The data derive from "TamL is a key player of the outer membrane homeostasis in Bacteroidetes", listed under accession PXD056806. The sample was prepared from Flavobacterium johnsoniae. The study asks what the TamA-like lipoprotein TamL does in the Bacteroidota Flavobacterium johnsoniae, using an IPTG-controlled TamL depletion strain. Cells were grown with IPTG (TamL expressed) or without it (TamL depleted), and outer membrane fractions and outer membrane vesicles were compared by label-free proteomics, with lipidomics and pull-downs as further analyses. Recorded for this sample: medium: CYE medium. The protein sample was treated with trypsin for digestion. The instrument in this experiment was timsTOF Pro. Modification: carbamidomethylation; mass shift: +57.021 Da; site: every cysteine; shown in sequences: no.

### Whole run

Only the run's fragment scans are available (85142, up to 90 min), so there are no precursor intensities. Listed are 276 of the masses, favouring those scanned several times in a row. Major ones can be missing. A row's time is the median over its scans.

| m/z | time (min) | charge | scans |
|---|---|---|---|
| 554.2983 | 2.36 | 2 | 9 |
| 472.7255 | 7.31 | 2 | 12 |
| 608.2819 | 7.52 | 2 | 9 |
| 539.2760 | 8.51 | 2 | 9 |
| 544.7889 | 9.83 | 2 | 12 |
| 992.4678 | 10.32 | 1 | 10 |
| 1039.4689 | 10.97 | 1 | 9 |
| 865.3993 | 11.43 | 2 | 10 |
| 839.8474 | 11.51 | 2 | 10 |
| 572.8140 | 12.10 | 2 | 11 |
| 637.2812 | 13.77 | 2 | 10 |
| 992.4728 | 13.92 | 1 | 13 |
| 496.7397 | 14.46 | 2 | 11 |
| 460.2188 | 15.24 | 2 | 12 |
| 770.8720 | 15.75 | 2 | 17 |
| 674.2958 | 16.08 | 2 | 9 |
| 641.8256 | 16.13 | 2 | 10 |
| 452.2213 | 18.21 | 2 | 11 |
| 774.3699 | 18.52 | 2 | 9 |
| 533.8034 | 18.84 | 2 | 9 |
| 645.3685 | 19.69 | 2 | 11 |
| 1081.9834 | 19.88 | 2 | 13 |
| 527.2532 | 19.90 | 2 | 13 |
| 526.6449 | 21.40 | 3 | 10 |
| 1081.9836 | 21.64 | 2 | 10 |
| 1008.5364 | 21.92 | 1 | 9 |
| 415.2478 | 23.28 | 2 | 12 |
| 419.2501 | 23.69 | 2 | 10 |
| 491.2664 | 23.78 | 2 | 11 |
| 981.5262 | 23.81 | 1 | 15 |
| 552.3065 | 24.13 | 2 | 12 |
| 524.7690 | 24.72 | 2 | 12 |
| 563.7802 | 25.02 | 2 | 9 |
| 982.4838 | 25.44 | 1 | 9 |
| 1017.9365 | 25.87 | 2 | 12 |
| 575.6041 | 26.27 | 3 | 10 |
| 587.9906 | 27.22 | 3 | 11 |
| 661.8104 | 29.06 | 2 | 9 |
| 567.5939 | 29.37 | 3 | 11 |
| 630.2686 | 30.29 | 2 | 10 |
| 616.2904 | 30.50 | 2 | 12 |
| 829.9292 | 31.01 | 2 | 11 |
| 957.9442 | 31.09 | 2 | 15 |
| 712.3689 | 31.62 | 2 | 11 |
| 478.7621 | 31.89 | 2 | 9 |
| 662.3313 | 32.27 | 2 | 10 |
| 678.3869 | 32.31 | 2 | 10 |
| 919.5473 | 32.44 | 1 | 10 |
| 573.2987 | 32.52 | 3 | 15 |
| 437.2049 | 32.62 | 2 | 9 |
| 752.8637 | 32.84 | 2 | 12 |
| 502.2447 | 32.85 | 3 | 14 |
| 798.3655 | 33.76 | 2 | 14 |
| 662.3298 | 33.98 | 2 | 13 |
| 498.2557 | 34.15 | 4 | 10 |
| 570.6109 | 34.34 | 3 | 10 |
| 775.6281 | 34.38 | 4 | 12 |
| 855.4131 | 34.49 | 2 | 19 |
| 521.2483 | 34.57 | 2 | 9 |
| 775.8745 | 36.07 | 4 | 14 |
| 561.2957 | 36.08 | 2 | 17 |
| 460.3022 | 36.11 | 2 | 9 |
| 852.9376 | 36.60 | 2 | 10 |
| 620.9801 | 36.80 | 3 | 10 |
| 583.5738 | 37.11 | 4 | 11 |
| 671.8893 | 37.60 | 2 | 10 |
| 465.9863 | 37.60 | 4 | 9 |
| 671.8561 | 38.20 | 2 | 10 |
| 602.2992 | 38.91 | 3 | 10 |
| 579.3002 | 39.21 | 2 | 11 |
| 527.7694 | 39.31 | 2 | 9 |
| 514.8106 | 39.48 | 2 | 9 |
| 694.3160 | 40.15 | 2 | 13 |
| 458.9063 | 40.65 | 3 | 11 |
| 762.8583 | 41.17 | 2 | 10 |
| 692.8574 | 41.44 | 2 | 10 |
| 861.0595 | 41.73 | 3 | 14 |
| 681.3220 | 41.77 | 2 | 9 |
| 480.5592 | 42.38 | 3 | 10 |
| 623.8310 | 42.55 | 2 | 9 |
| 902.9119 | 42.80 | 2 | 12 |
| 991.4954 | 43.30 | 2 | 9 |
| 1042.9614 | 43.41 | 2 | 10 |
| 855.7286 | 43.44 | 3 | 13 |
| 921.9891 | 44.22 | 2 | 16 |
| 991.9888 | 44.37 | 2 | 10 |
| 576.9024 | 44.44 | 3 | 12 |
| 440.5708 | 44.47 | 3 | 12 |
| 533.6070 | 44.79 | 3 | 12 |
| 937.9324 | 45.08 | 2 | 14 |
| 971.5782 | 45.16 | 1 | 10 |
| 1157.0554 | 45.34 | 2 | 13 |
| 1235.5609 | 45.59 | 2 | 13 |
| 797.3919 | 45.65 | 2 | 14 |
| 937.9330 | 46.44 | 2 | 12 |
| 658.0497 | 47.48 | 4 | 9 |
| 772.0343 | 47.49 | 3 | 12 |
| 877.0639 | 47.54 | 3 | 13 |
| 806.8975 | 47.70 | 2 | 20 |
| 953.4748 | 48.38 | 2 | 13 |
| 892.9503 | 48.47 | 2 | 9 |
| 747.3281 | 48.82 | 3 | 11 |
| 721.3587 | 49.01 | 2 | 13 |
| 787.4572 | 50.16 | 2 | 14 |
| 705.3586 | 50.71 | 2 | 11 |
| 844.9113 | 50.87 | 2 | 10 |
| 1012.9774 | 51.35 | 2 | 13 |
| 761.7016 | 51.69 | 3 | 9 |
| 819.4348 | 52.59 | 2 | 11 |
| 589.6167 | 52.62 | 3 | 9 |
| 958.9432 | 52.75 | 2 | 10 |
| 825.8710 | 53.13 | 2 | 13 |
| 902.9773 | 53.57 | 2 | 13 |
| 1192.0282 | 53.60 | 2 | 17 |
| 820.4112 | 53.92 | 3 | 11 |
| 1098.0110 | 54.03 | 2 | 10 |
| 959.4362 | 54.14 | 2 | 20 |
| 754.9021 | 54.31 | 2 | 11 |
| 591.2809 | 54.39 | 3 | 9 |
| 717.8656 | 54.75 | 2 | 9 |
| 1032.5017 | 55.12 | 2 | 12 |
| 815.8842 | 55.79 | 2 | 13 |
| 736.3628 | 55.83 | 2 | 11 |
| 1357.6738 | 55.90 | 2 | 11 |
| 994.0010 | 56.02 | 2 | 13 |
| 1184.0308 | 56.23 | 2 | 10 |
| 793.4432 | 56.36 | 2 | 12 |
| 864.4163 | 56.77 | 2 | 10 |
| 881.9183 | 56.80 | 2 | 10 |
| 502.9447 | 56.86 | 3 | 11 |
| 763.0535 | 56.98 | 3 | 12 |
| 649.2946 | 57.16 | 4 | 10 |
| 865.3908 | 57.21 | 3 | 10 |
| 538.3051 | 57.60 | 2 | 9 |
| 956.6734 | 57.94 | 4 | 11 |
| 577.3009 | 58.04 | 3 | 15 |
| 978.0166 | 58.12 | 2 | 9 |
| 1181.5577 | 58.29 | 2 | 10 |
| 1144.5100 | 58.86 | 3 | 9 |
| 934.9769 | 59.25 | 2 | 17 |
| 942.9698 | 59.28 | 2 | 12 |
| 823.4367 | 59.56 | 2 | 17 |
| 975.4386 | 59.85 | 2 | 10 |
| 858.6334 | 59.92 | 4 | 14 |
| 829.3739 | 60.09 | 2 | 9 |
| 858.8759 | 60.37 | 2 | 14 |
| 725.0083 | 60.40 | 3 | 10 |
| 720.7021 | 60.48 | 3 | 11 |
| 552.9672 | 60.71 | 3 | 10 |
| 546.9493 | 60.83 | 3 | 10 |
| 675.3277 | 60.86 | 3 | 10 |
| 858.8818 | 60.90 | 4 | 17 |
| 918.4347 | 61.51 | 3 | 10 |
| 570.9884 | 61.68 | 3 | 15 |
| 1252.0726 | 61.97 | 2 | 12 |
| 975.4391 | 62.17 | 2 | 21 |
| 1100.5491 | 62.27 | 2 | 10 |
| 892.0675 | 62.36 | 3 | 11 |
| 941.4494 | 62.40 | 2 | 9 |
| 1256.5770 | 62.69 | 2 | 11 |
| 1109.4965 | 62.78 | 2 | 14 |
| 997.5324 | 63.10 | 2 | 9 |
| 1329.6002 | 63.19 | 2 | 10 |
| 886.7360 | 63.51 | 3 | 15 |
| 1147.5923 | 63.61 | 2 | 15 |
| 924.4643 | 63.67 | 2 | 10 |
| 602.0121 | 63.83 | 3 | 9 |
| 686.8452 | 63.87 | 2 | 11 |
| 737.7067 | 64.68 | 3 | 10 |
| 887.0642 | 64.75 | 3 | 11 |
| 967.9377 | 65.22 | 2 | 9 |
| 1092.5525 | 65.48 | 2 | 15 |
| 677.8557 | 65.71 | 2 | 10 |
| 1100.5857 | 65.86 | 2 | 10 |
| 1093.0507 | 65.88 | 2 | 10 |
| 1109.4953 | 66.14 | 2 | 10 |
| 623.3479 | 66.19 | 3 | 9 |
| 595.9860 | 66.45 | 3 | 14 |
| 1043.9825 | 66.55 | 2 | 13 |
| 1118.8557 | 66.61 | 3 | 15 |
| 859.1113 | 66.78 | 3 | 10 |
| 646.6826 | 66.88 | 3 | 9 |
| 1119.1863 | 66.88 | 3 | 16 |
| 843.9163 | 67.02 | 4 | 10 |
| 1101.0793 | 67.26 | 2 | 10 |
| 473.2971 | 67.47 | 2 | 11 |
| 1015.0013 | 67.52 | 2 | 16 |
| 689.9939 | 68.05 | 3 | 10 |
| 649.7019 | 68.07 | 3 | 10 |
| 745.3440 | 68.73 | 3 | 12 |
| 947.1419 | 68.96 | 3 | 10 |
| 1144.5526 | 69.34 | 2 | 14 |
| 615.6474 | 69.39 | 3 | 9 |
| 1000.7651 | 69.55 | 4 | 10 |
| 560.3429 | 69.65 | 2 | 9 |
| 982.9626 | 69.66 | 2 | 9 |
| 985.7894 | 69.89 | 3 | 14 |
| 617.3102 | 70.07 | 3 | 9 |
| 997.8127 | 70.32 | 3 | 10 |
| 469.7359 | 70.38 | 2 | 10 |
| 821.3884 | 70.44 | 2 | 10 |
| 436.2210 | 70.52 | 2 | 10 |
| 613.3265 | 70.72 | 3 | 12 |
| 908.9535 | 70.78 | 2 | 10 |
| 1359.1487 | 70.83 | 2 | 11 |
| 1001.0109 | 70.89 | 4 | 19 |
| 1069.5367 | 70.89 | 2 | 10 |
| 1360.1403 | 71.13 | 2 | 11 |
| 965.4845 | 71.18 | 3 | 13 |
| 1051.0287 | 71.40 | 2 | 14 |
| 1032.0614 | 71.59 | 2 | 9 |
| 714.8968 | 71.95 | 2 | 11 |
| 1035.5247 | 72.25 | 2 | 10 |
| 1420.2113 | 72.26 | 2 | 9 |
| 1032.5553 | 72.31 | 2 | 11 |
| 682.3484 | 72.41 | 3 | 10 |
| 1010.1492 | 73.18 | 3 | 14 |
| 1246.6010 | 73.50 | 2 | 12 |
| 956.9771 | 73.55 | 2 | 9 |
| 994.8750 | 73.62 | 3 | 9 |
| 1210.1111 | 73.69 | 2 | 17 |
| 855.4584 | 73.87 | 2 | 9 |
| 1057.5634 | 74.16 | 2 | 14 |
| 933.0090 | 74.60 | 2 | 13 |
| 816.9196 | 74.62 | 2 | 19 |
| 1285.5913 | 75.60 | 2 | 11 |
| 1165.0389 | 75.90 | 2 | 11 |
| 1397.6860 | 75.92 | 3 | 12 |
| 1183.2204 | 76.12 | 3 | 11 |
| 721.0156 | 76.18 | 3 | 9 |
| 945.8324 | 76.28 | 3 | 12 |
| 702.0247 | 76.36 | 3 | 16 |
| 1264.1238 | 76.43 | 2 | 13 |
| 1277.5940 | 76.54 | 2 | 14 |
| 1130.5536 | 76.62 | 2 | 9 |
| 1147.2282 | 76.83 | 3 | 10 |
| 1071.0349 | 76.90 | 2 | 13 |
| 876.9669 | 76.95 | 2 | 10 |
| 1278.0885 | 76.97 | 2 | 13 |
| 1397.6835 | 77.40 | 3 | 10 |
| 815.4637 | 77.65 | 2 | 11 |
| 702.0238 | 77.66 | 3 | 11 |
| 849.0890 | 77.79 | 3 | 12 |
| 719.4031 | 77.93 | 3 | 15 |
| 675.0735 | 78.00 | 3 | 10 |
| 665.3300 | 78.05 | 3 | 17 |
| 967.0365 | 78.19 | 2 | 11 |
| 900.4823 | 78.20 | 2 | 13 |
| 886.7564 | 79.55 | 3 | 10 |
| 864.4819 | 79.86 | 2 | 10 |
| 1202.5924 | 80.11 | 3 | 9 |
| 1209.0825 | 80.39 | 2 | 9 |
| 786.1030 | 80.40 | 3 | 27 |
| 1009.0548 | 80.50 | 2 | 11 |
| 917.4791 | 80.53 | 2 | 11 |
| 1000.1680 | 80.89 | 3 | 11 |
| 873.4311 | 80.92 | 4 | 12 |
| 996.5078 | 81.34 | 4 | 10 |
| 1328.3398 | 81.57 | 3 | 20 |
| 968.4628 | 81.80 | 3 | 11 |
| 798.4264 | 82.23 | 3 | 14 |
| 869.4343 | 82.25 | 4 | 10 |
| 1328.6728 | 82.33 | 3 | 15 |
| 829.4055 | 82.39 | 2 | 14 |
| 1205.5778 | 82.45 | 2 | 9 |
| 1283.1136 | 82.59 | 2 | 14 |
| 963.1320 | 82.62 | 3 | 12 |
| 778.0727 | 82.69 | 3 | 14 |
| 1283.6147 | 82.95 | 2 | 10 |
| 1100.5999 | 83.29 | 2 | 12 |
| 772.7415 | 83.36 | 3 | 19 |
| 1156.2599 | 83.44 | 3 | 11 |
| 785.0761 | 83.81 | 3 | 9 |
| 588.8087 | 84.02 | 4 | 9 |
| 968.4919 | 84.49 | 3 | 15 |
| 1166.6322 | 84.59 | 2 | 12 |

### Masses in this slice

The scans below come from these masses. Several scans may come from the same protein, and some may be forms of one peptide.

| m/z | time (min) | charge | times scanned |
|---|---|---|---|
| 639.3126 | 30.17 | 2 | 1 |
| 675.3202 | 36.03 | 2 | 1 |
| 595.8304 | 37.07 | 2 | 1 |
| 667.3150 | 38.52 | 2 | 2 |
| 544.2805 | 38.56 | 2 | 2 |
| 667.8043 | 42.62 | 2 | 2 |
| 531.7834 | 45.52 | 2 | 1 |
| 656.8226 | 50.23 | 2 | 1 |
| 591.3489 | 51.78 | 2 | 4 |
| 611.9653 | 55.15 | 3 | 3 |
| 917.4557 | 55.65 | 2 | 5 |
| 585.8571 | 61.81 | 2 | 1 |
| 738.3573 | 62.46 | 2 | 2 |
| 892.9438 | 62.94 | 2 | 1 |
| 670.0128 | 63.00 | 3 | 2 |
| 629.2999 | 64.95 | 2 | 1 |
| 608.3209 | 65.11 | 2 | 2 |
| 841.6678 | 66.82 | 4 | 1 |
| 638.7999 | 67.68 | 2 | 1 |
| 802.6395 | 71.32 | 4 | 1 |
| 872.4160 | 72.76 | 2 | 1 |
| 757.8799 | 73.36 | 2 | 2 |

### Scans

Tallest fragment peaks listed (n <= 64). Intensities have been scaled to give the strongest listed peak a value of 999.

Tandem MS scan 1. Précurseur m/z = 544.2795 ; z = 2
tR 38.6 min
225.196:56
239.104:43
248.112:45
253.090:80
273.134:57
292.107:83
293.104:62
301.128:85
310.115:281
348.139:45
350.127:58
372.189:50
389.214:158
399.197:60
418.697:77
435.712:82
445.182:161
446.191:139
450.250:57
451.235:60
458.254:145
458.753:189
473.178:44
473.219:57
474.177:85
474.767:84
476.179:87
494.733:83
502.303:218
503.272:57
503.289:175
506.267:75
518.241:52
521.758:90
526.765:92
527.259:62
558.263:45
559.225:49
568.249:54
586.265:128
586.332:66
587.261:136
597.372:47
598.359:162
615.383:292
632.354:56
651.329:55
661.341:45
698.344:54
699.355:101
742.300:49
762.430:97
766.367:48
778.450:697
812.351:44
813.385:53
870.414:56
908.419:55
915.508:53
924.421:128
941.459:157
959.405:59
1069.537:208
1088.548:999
Marked peaks: 389.214 y4, 502.303 y5 +L, 615.383 y6 +L, 778.450 y7 +Y, 915.508 y8 +H, 458.254 y8++, 310.115 b3 +GDH, 473.178 b4 +Y, 586.265 b5 +L, 699.355 b6 +L, 813.385 b7 +N, 870.414 b8 +G, 435.712 b8++, 941.459 b9 +A, 372.189 y4-NH3, 598.359 y6-NH3, 292.107 b3-H2O, 568.249 b5-H2O, 924.421 b9-NH3, 445.182 a4, 273.134 internal HY-CO, 301.128 internal HY
ID: GDHYLLNGAK - confident, 99%
From: glutaryl-CoA dehydrogenase (ETF) (SAMN05444388_101658, A0A1M5H1K0)

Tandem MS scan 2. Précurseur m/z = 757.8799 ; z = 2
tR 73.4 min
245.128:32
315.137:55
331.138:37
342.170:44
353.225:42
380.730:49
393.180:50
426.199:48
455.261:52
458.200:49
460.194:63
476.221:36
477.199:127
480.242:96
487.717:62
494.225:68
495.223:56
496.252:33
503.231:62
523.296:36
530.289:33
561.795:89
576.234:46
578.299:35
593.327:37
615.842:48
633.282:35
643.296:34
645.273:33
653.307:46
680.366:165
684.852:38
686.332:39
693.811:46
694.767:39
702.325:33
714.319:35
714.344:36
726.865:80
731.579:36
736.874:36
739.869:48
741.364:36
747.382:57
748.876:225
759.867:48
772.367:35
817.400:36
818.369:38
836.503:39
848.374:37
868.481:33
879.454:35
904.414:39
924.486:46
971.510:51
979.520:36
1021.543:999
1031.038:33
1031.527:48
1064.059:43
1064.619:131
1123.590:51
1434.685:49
Marked peaks: 480.242 y4, 593.327 y5 +L, 680.366 y6 +S, 924.486 y8 +MI, 1021.543 y9 +P, 561.795 y10++ +T, 393.180 b3 +QTY, 494.225 b4 +T, 684.852 y12-H2O++, 476.221 b4-H2O, 477.199 b4-NH3, 817.400 b7-H2O, 818.369 b7-NH3, 904.414 b8-H2O, 748.876 precursor-H2O++
ID: QTYTPMISLEFGK - confident, 99%
From: Phosphate-selective porin O and P (Fjoh_0105, A5FNS6)

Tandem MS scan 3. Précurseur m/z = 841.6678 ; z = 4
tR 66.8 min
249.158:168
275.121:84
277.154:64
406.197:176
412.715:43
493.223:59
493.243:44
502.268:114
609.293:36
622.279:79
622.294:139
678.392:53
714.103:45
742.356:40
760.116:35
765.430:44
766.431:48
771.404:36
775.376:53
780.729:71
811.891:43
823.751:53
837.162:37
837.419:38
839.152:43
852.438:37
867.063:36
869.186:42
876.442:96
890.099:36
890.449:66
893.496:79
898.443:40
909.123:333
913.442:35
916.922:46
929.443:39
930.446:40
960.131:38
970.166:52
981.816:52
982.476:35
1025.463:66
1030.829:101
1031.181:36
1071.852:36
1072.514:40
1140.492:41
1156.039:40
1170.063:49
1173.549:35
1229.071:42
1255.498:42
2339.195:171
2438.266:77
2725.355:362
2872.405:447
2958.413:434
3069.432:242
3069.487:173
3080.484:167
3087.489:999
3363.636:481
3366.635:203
Marked peaks: 678.392 y5, 765.430 y6 +S, 893.496 y7 +Q, 2339.195 y21, 2438.266 y22 +V, 2958.413 y27, 3087.489 y28 +E, 277.154 b2 +YL, 406.197 b3 +E, 493.223 b4 +S, 1025.463 b9, 1140.492 b10 +D, 867.063 b24+++, 876.442 y7-NH3, 502.268 y8-H2O++, 3069.487 y28-H2O, 622.294 b5-H2O, 249.158 a2, 837.162 precursor-H2O++++, 837.419 precursor-NH3++++, 3363.636 precursor
ID: YLESFGDNVDVLGVHHSTGDVTQQSFDIKR - probable, 90%
From: Phosphate-selective porin O and P (Fjoh_0105, A5FNS6)

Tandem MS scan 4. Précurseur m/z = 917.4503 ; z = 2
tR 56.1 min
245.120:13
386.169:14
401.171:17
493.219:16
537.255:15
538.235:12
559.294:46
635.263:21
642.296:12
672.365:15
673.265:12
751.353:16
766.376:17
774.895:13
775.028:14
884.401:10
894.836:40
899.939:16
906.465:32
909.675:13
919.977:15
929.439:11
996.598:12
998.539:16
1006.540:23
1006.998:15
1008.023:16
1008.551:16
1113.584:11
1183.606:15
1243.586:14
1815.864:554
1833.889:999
Marked peaks: 672.365 y6, 906.465 y8 +FS, 538.235 b5, 245.120 y2-NH3, 1833.889 precursor
ID: QGTNHNLYFSLPAESR - probable, 90%
From: Phosphate-selective porin O and P (Fjoh_0105, A5FNS6)

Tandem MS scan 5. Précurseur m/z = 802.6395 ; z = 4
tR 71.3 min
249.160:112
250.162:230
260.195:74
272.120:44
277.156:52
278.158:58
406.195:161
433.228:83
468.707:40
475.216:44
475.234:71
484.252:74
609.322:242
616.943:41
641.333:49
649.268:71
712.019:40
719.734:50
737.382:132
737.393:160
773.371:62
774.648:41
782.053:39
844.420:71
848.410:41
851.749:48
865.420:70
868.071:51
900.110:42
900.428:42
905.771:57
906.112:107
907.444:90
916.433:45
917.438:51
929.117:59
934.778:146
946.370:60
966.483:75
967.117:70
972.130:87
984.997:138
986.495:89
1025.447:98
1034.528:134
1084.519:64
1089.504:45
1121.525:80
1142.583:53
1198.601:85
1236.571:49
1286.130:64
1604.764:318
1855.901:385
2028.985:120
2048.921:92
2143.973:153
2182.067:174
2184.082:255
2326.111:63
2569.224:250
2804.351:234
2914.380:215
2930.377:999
Relative to scan 3, this peptide measures about 156.11 Da lighter. Shared peaks include scan 3's b2, b3 and b9. Shifted by that mass: that scan's y6 to 609.322 (y5 here), y7 to 737.382 (y6 here).
Marked peaks: 260.195 y2 +IK, 609.322 y5 +SFD, 737.382 y6 +Q, 433.228 y7++ +Q, 966.483 y8 +T, 1855.901 y17, 984.997 y18++ +L, 1034.528 y19++ +V, 1198.601 y22++ +NVD, 905.771 y25+++ +FGD, 934.778 y26+++ +S, 277.156 b2 +YL, 406.195 b3 +E, 1025.447 b9, 1121.525 b21++, 848.410 y7-NH3, 475.234 y8-NH3++, 773.371 y14-NH3++, 2914.380 y27-NH3, 475.216 b4-H2O, 2930.377 b27-H2O, 249.160 a2, 906.112 y25+++ isotope
ID: YLESFGDNVDVLGVHHSTGDVTQQSFDIK - probable, 90%
From: Phosphate-selective porin O and P (Fjoh_0105, A5FNS6)

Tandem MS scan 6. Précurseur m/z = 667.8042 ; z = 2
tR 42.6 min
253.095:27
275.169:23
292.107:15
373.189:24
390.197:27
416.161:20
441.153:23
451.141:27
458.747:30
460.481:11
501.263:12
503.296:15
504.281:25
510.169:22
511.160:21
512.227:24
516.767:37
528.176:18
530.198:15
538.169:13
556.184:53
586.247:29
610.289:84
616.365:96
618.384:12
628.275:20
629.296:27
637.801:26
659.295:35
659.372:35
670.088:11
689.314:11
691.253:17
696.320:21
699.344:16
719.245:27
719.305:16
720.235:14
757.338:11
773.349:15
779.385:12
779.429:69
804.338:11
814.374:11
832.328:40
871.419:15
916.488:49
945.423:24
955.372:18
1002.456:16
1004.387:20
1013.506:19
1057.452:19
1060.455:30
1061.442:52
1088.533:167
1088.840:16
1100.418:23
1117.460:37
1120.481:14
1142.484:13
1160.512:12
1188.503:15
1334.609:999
Against scan 1, this peptide measures about 247.05 Da heavier. Moved by the same mass: scan 1's b7 to 1060.455 (b9 here), b8 to 1117.460 (b10 here), b9 to 1188.503 (b11 here).
Marked peaks: 275.169 y3 +GAK, 390.197 y4 +N(+0.98), 616.365 y6 +LL, 779.429 y7 +Y, 916.488 y8 +H, 458.747 y8++, 1088.533 y10 +GD, 610.289 y11++ +M, 556.184 b5, 719.245 b6 +Y, 832.328 b7 +L, 945.423 b8 +L, 1060.455 b9 +N(+0.98), 1117.460 b10 +G, 1188.503 b11 +A, 1013.506 y9-H2O, 538.169 b5-H2O, 1100.418 b10-NH3, 586.247 b11-NH3++, 691.253 a6, 804.338 a7, 659.295 precursor-NH3++, 1334.609 precursor, 441.153 internal MGDH
ID: DMGDHYLLN(+0.98)GAK - confident, 99%
From: glutaryl-CoA dehydrogenase (ETF) (SAMN05444388_101658, A0A1M5H1K0)

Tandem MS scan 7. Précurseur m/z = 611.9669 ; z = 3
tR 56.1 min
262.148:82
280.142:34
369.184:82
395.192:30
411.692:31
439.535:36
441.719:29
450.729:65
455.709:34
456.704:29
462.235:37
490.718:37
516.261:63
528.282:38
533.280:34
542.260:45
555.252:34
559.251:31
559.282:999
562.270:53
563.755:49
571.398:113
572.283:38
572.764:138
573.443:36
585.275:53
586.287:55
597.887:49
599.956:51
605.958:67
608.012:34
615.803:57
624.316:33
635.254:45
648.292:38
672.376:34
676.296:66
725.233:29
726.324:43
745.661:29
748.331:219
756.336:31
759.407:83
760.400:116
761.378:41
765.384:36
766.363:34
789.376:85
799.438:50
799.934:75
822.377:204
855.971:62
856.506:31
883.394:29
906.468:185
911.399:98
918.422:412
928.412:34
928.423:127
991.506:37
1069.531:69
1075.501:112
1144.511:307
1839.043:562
Marked peaks: 262.148 y2 +SR, 462.235 y4 +AE, 559.282 y5 +P, 280.142 y5++, 672.376 y6 +L, 759.407 y7 +S, 906.468 y8 +F, 1069.531 y9 +Y, 928.423 b8, 1075.501 b9 +F, 542.260 y5-NH3, 765.384 y13-H2O++, 635.254 b6-NH3, 748.331 b7-NH3, 911.399 b8-NH3, 455.709 b8-H2O++, 1144.511 b10-H2O, 572.764 b10-H2O++, 605.958 precursor-H2O+++
ID: QGTNHNLYFSLPAESR - probable, 90%
From: Phosphate-selective porin O and P (Fjoh_0105, A5FNS6)

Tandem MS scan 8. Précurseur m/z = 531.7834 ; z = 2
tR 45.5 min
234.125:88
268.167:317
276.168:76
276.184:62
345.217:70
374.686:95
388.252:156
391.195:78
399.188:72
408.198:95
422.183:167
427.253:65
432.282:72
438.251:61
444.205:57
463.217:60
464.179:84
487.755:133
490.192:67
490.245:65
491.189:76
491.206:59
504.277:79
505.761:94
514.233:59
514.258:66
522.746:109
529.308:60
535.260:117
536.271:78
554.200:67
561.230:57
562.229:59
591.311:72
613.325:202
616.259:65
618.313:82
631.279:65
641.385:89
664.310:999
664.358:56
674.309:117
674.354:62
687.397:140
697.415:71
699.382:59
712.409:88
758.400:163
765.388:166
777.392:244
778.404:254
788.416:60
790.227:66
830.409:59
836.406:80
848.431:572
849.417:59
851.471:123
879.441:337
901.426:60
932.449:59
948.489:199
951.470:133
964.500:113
Marked peaks: 422.183 y3 +SCR, 535.260 y4 +L, 664.310 y5 +E, 777.392 y6 +L, 848.431 y7 +A, 641.385 b6, 830.409 y7-H2O, 932.449 y8-NH3, 268.167 b3-H2O, 427.253 internal ALEL
ID: LTALELSCR - confident, 99%
From: Phosphate-selective porin O and P (Fjoh_0105, A5FNS6)

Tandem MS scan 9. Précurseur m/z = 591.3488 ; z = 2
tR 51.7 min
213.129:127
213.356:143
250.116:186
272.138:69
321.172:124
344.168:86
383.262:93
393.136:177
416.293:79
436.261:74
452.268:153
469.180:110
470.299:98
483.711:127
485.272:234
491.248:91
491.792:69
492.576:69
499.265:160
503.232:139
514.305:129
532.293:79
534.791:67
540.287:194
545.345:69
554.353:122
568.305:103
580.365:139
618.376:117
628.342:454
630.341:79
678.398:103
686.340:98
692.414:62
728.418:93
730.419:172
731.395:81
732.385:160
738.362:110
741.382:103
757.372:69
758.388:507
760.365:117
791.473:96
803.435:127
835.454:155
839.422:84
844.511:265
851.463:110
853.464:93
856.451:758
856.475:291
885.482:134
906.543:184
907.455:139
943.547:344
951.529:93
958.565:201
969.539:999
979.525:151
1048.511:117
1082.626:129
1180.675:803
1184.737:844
Marked peaks: 514.305 y4, 628.342 y5 +N, 757.372 y6 +E, 856.451 y7 +V, 969.539 y8 +I, 485.272 y8++, 1082.626 y9 +I, 554.353 b5, 839.422 y7-NH3, 951.529 y8-H2O
ID: VIIVENPEIR - confident, 99%
From: Nitroreductase (SAMN05444388_102460, A0A1M5JBM0)

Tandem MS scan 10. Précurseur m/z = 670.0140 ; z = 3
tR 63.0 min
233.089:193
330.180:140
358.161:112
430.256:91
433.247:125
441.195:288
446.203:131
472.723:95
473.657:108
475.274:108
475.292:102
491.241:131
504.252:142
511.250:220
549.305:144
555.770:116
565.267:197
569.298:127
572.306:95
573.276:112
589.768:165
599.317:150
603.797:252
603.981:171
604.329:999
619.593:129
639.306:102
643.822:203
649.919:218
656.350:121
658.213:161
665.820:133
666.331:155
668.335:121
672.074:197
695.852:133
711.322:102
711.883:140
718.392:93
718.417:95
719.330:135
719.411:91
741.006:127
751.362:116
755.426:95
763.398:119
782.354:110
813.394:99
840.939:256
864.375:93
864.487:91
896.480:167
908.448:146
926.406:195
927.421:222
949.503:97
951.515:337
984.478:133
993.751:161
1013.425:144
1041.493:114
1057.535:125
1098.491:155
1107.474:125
Marked peaks: 475.292 y4, 604.329 y5 +E, 864.487 y7 +FI, 951.515 y8 +S, 896.480 y15++, 472.723 b8++, 1057.535 b9 +L, 441.195 b4-H2O, 926.406 b8-H2O, 927.421 b8-NH3
ID: ESIEENKNLSFIELTNK - probable, 90%
From: Antitoxin SocA-like Panacea domain-containing protein (Fjoh_3615, A5FDU0)

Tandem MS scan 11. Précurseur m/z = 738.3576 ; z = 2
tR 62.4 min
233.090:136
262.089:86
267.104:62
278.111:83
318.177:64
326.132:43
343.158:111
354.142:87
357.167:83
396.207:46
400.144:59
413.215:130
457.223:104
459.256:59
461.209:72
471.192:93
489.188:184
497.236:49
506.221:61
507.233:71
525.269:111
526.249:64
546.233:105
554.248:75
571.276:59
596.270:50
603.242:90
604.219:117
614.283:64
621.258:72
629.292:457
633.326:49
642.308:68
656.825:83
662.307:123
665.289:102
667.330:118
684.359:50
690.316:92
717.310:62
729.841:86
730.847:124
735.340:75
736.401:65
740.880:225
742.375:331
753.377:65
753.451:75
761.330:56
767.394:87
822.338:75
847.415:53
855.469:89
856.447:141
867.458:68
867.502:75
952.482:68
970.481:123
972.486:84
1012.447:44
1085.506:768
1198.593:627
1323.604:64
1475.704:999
Marked peaks: 413.215 y3 +EHK, 629.292 y5 +TD, 742.375 y6 +L, 855.469 y7 +L, 970.481 y8 +D, 1085.506 y9 +D, 1198.593 y10 +L, 656.825 y11++ +N, 278.111 b2 +YN, 506.221 b4 +LD, 621.258 b5 +D, 847.415 b7 +LL, 665.289 b11++, 952.482 y8-H2O, 603.242 b5-H2O, 604.219 b5-NH3, 717.310 b6-NH3, 729.841 precursor-NH3++, 1475.704 precursor, 343.158 internal NLD
ID: YNLDDLLTDEHK - confident, 99%
From: glutaryl-CoA dehydrogenase (ETF) (SAMN05444388_101658, A0A1M5H1K0)

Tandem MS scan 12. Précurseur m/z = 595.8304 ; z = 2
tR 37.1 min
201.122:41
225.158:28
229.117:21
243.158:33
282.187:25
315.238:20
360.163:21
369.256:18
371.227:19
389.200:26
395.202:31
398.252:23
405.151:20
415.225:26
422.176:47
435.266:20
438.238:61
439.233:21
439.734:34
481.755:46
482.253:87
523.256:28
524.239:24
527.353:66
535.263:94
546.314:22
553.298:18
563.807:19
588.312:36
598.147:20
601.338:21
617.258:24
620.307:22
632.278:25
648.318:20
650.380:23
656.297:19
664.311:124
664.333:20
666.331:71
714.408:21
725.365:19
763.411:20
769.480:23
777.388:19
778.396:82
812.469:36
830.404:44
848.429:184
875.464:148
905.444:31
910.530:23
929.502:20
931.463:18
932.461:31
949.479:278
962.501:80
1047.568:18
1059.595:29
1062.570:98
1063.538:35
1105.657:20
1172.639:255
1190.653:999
Against scan 8, the neutral mass is about 128.09 Da heavier. The peaks in common include that scan's y3, y4, y5, y6 and y7. Shifted by that mass: that scan's b6 to 769.480 (b7 here).
Marked peaks: 422.176 y3 +SCR, 535.263 y4 +L, 664.311 y5 +E, 777.388 y6 +L, 389.200 y6++, 848.429 y7 +A, 949.479 y8 +T, 1062.570 y9 +L, 527.353 b5, 769.480 b7 +EL, 405.151 y3-NH3, 830.404 y7-H2O, 931.463 y8-H2O, 932.461 y8-NH3, 225.158 b2-NH3, 315.238 a3, 1190.653 precursor
ID: KLTALELSCR - confident, 99%
From: Phosphate-selective porin O and P (Fjoh_0105, A5FNS6)

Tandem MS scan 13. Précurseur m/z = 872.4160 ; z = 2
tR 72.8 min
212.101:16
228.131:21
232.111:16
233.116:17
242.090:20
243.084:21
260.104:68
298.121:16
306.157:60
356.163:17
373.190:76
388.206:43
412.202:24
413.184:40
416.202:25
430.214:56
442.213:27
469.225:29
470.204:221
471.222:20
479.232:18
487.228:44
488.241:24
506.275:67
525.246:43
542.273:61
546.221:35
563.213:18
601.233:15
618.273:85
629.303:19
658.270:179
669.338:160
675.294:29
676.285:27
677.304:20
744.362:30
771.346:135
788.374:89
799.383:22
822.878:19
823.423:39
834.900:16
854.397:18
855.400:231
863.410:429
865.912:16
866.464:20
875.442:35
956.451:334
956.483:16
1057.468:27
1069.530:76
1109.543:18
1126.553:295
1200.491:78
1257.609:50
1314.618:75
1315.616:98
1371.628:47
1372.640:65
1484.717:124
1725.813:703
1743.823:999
Marked peaks: 306.157 y2 +MR, 506.275 y4 +SI, 669.338 y5 +Y, 855.400 y7 +GE, 956.451 y8 +T, 1069.530 y9 +I, 1126.553 y10 +G, 1257.609 y11 +M, 629.303 y11++, 1314.618 y12 +G, 1371.628 y13 +G, 1484.717 y14 +L, 260.104 b2 +QM, 373.190 b3 +L, 430.214 b4 +G, 487.228 b5 +G, 618.273 b6 +M, 675.294 b7 +G, 788.374 b8 +I, 1109.543 y10-NH3, 799.383 y15-H2O++, 243.084 b2-NH3, 356.163 b3-NH3, 412.202 b4-H2O, 413.184 b4-NH3, 469.225 b5-H2O, 470.204 b5-NH3, 658.270 b7-NH3, 771.346 b8-NH3, 1057.468 b11-H2O, 232.111 a2, 863.410 precursor-H2O++, 1743.823 precursor, 1315.616 y12 isotope, 1372.640 y13 isotope
ID: QMLGGMGITGEYSIMR - confident, 99%
From: glutaryl-CoA dehydrogenase (ETF) (SAMN05444388_101658, A0A1M5H1K0)

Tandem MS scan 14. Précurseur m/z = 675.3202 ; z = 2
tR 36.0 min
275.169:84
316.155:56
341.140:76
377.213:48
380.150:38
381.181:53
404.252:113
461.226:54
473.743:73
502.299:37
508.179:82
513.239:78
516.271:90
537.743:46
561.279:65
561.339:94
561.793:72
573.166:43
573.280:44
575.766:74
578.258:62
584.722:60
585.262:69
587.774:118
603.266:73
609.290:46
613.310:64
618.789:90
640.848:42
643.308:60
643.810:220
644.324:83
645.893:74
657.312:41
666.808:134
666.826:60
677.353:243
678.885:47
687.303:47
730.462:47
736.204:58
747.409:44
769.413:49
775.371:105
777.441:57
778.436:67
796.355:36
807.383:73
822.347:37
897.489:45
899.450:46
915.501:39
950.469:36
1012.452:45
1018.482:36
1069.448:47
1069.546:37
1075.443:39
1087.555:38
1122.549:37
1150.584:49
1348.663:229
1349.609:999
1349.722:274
Compared with scan 1, the neutral mass is about 262.08 Da heavier. The peaks in common include that scan's y5, y7 and y8. Shifted by that mass: that scan's b7 to 1075.443 (b9 here).
Marked peaks: 275.169 y3 +GAK, 502.299 y5 +LN, 778.436 y7 +YL, 915.501 y8 +H, 1087.555 y10 +GD, 1075.443 b9, 1069.546 y10-H2O, 609.290 y11-NH3++, 508.179 b5-CH4SO, 643.308 precursor-CH4SO++, 666.808 precursor-NH3++, 1349.609 precursor
ID: DM(+15.99)GDHYLLNGAK - probable, 90%
From: glutaryl-CoA dehydrogenase (ETF) (SAMN05444388_101658, A0A1M5H1K0)

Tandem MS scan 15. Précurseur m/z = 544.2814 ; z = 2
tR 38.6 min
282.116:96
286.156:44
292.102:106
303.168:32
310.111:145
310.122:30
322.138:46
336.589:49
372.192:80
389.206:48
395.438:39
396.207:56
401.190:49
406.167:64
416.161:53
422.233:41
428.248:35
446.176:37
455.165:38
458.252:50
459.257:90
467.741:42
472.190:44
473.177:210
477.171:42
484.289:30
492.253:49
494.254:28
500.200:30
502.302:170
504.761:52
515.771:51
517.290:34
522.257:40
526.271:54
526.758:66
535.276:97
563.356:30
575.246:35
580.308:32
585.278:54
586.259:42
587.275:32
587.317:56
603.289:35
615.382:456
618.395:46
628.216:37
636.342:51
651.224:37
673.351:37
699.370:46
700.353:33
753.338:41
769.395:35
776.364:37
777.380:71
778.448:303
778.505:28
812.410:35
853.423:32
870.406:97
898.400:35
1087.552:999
Same precursor as scan 1 and at about the same time. Shared peaks include scan 1's b3, b4, b5, b8, y5, y6, y7 and y8++.
Marked peaks: 502.302 y5, 615.382 y6 +L, 778.448 y7 +Y, 458.252 y8++ +H, 515.771 y9++ +D, 310.111 b3 +GDH, 473.177 b4 +Y, 586.259 b5 +L, 870.406 b8 +LNG, 372.192 y4-NH3, 292.102 b3-H2O, 455.165 b4-H2O, 282.116 a3, 535.276 precursor-H2O++, 1087.552 precursor
ID: GDHYLLNGAK - confident, 99%
From: glutaryl-CoA dehydrogenase (ETF) (SAMN05444388_101658, A0A1M5H1K0)

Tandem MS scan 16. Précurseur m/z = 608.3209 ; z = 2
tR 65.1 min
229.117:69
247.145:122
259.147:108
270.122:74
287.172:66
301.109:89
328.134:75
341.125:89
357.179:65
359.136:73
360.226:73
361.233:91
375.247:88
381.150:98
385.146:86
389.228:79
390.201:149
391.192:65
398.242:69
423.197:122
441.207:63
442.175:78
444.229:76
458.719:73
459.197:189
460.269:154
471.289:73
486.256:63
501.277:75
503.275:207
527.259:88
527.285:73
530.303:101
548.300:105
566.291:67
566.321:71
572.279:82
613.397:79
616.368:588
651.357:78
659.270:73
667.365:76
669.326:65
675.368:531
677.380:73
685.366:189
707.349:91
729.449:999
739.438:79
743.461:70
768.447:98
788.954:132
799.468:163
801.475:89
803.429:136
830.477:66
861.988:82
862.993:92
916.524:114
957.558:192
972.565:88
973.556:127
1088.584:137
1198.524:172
Marked peaks: 390.201 y3 +NEK, 503.275 y4 +I, 616.368 y5 +L, 729.449 y6 +I, 972.565 y8 +GW, 301.109 b4, 486.256 y4-NH3, 357.179 internal INE, 359.136 internal DGW
ID: GADGWILINEK - confident, 99%
From: PhnA protein-like protein (Fjoh_4456, A5FBG1)

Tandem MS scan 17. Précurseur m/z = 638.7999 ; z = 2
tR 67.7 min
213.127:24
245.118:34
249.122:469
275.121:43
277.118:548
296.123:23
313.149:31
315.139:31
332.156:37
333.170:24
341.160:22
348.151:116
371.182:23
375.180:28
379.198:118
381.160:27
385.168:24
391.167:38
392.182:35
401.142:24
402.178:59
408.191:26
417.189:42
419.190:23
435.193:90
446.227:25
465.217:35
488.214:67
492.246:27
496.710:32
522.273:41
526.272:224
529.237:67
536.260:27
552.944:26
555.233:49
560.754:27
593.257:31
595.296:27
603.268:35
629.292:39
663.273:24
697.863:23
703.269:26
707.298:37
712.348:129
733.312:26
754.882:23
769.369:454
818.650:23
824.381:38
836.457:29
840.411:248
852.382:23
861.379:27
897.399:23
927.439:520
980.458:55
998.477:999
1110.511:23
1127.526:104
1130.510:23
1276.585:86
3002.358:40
Marked peaks: no assignments
ID: unidentified
Part of the spectrum fits: FEASAGWFMTK [z=2] - 277.118 b2, 379.198 y3, 526.272 y4, 712.348 y5, 769.369 y6, 840.411 y7, 927.439 y8, 998.477 y9, 1127.526 y10

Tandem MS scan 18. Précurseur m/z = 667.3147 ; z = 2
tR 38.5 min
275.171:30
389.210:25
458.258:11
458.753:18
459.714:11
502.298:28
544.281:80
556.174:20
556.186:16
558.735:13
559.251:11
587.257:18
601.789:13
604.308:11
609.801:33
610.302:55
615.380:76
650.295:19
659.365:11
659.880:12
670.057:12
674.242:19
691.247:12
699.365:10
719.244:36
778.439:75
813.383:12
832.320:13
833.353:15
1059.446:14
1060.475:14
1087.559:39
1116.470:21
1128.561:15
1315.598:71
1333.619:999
Relative to scan 6, this peptide measures about 0.98 Da lighter. The peaks in common include scan 6's b5, b6, b7 and y3. Shifted by that mass, divided by the ion's charge: scan 6's b10 to 1116.470, y4 to 389.210, y6 to 615.380, y7 to 778.439, y8++ to 458.258.
Marked peaks: 275.171 y3 +GAK, 389.210 y4 +N, 502.298 y5 +L, 615.380 y6 +L, 778.439 y7 +Y, 458.258 y8++ +H, 1087.559 y10 +GD, 544.281 y10++, 609.801 y11++ +M, 556.186 b5, 719.244 b6 +Y, 832.320 b7 +L, 1059.446 b9 +LN, 1116.470 b10 +G, 558.735 b10++, 691.247 a6, 1333.619 precursor
ID: DMGDHYLLNGAK - confident, 99%
From: glutaryl-CoA dehydrogenase (ETF) (SAMN05444388_101658, A0A1M5H1K0)

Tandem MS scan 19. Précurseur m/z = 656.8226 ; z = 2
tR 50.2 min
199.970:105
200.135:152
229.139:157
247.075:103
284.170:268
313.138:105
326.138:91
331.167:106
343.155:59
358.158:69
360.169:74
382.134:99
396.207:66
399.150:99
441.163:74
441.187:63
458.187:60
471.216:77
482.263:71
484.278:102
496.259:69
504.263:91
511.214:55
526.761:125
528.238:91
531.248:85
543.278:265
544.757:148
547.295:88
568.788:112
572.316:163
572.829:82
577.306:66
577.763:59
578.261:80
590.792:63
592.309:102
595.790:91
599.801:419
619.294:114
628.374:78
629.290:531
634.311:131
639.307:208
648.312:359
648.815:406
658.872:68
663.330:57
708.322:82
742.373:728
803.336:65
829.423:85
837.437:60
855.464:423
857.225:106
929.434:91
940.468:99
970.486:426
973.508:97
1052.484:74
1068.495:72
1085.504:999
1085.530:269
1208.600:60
Against scan 11, the neutral mass is about 163.07 Da lighter. Recurring here: scan 11's y5, y6, y7, y8 and y9. Shifted by that mass: scan 11's b4 to 343.155 (b3 here), b5 to 458.187 (b4 here).
Marked peaks: 284.170 y2 +HK, 528.238 y4 +DE, 629.290 y5 +T, 742.373 y6 +L, 855.464 y7 +L, 970.486 y8 +D, 1085.504 y9 +D, 599.801 y10++ +L, 343.155 b3 +NLD, 458.187 b4 +D, 511.214 y4-NH3, 837.437 y7-H2O, 1068.495 y9-NH3, 590.792 y10-H2O++, 326.138 b3-NH3, 441.163 b4-NH3, 200.135 a2, 648.312 precursor-NH3++, 382.134 internal DEH, 648.815 precursor-NH3++ isotope
ID: NLDDLLTDEHK - confident, 99%
From: glutaryl-CoA dehydrogenase (ETF) (SAMN05444388_101658, A0A1M5H1K0)

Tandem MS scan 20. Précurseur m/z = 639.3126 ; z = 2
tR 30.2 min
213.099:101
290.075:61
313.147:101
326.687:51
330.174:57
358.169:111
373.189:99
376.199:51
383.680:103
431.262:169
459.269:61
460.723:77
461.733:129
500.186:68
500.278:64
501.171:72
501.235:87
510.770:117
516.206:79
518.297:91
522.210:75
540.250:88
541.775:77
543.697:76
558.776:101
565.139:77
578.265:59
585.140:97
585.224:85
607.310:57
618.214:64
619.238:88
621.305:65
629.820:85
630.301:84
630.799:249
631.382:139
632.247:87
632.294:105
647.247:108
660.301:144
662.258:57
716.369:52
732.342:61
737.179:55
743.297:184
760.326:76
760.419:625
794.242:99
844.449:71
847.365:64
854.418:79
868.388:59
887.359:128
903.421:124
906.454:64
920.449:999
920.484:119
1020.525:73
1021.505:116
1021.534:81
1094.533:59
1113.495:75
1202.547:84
Marked peaks: 431.262 y4, 518.297 y5 +S, 631.382 y6 +L, 760.419 y7 +E, 920.449 y8 +C, 460.723 y8++, 358.169 b4, 647.247 b6 +CE, 760.326 b7 +L, 847.365 b8 +S, 500.278 y5-H2O, 903.421 y8-NH3, 558.776 y10-NH3++, 500.186 b5-H2O, 501.171 b5-NH3, 743.297 b7-NH3, 887.359 b9-NH3, 1113.495 b11-H2O, 630.301 precursor-H2O++, 630.799 precursor-NH3++
ID: SGNVCELSGINK - probable, 90%
From: PhnA protein-like protein (Fjoh_4456, A5FBG1)

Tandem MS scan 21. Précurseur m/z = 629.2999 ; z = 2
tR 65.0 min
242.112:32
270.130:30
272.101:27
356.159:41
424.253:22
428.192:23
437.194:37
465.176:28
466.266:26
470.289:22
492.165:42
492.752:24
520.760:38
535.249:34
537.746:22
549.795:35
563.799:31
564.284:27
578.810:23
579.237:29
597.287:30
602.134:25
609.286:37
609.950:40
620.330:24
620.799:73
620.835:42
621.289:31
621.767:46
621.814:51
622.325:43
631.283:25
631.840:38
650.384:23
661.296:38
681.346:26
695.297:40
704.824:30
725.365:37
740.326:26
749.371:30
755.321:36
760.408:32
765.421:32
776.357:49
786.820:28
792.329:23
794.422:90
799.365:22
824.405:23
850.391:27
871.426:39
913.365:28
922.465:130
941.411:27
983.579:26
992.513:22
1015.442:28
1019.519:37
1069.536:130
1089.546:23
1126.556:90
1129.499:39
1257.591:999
Marked peaks: 922.465 y7, 1069.536 y8 +F, 1126.556 y9 +G, 465.176 b4, 1257.591 precursor
ID: MGFEIDRFDK - likely, 70%
From: Phosphate-selective porin O and P (Fjoh_0105, A5FNS6), if the peptide is right

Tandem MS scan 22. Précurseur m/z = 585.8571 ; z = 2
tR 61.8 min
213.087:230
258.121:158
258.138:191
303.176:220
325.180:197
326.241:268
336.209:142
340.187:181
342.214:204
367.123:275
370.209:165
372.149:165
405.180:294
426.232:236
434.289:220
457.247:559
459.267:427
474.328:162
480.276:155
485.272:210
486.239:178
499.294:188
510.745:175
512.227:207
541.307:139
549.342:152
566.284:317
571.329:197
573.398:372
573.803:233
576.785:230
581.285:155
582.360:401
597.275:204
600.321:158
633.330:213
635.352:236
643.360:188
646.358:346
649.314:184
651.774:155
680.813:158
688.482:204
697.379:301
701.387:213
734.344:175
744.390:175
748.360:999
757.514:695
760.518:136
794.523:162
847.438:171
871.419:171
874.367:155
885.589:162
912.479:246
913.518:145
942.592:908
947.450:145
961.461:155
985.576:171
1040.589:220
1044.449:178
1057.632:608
Marked peaks: 474.328 y4, 573.398 y5 +V, 757.514 y7 +AI, 885.589 y8 +Q, 942.592 y9 +G, 1057.632 y10 +D, 697.379 b7, 434.289 y8-H2O++, 1040.589 y10-NH3, 581.285 b6-NH3, 326.241 internal IVI, 370.209 internal GQAI, 372.149 internal DGQA
ID: IDGQAIVILTK - confident, 99%
From: PhnA protein-like protein (Fjoh_4456, A5FBG1)

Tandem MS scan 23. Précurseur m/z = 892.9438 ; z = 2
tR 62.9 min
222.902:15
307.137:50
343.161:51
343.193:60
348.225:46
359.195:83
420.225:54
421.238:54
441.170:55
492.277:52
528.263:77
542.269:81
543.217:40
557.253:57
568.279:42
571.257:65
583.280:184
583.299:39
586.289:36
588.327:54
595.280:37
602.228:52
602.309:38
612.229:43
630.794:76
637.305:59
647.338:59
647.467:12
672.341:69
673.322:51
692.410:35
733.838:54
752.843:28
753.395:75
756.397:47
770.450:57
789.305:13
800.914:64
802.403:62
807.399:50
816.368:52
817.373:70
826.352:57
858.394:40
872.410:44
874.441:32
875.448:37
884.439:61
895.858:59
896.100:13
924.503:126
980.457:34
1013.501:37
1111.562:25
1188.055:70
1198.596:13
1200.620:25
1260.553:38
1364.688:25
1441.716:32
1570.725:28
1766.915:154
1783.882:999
Marked peaks: 420.225 y3 +LCK, 583.299 y4 +Y, 753.395 y6 +GL, 1111.562 y10, 1198.596 y11 +S, 1441.716 y13 +NE, 807.399 y15++ +TA, 343.193 b4, 586.289 b6 +NE, 673.322 b7 +S, 1364.688 b14, 568.279 b6-H2O, 1013.501 b11-H2O
ID: LGTANESSTGIGLYLCK via the M+1 peak - possible, 45%
From: histidine kinase (Fjoh_2501, A5FGZ2), if the peptide is right

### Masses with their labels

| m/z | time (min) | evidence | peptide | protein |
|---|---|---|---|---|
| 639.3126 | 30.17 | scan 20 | SGNVCELSGINK | PhnA protein-like protein (A5FBG1) |
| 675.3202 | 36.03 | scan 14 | DM(+15.99)GDHYLLNGAK | glutaryl-CoA dehydrogenase (ETF) (A0A1M5H1K0) |
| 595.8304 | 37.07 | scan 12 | KLTALELSCR | Phosphate-selective porin O and P (A5FNS6) |
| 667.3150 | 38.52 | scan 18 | DMGDHYLLNGAK | glutaryl-CoA dehydrogenase (ETF) (A0A1M5H1K0) |
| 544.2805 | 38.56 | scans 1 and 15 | GDHYLLNGAK | glutaryl-CoA dehydrogenase (ETF) (A0A1M5H1K0) |
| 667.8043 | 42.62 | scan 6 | DMGDHYLLN(+0.98)GAK | glutaryl-CoA dehydrogenase (ETF) (A0A1M5H1K0) |
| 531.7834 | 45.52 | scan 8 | LTALELSCR | Phosphate-selective porin O and P (A5FNS6) |
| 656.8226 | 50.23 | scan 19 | NLDDLLTDEHK | glutaryl-CoA dehydrogenase (ETF) (A0A1M5H1K0) |
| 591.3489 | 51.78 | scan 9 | VIIVENPEIR | Nitroreductase (A0A1M5JBM0) |
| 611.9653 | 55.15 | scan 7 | QGTNHNLYFSLPAESR | Phosphate-selective porin O and P (A5FNS6) |
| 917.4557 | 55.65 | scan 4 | QGTNHNLYFSLPAESR | Phosphate-selective porin O and P (A5FNS6) |
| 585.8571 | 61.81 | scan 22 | IDGQAIVILTK | PhnA protein-like protein (A5FBG1) |
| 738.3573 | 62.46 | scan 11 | YNLDDLLTDEHK | glutaryl-CoA dehydrogenase (ETF) (A0A1M5H1K0) |
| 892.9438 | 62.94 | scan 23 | LGTANESSTGIGLYLCK via the M+1 peak (only a guess) | histidine kinase (A5FGZ2), if the peptide is right |
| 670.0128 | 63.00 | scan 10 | ESIEENKNLSFIELTNK | Antitoxin SocA-like Panacea domain-containing protein (A5FDU0) |
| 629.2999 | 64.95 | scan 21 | MGFEIDRFDK (uncertain) | Phosphate-selective porin O and P (A5FNS6), if the peptide is right |
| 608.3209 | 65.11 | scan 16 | GADGWILINEK | PhnA protein-like protein (A5FBG1) |
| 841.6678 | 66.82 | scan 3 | YLESFGDNVDVLGVHHSTGDVTQQSFDIKR | Phosphate-selective porin O and P (A5FNS6) |
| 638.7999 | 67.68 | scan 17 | not assigned | - |
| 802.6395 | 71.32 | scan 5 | YLESFGDNVDVLGVHHSTGDVTQQSFDIK | Phosphate-selective porin O and P (A5FNS6) |
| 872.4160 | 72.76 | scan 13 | QMLGGMGITGEYSIMR | glutaryl-CoA dehydrogenase (ETF) (A0A1M5H1K0) |
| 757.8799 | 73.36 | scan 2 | QTYTPMISLEFGK | Phosphate-selective porin O and P (A5FNS6) |

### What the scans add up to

- Scans 1, 6, 11, 13, 14, 15, 18 and 19: 5 peptides of glutaryl-CoA dehydrogenase (ETF) (SAMN05444388_101658, A0A1M5H1K0). These scans cover residues 12-23, 156-167 and 344-359 of its 393 residues.
- Scans 2, 3, 4, 5, 7, 8 and 12: 6 peptides of Phosphate-selective porin O and P (Fjoh_0105, A5FNS6). These scans cover residues 51-80, 266-281, 307-316 and 332-344 of its 382 residues. Scan 21 may belong here too.
- Scans 16, 20 and 22: 3 peptides of PhnA protein-like protein (Fjoh_4456, A5FBG1). These scans cover residues 11-22, 36-46 and 178-188 of its 192 residues.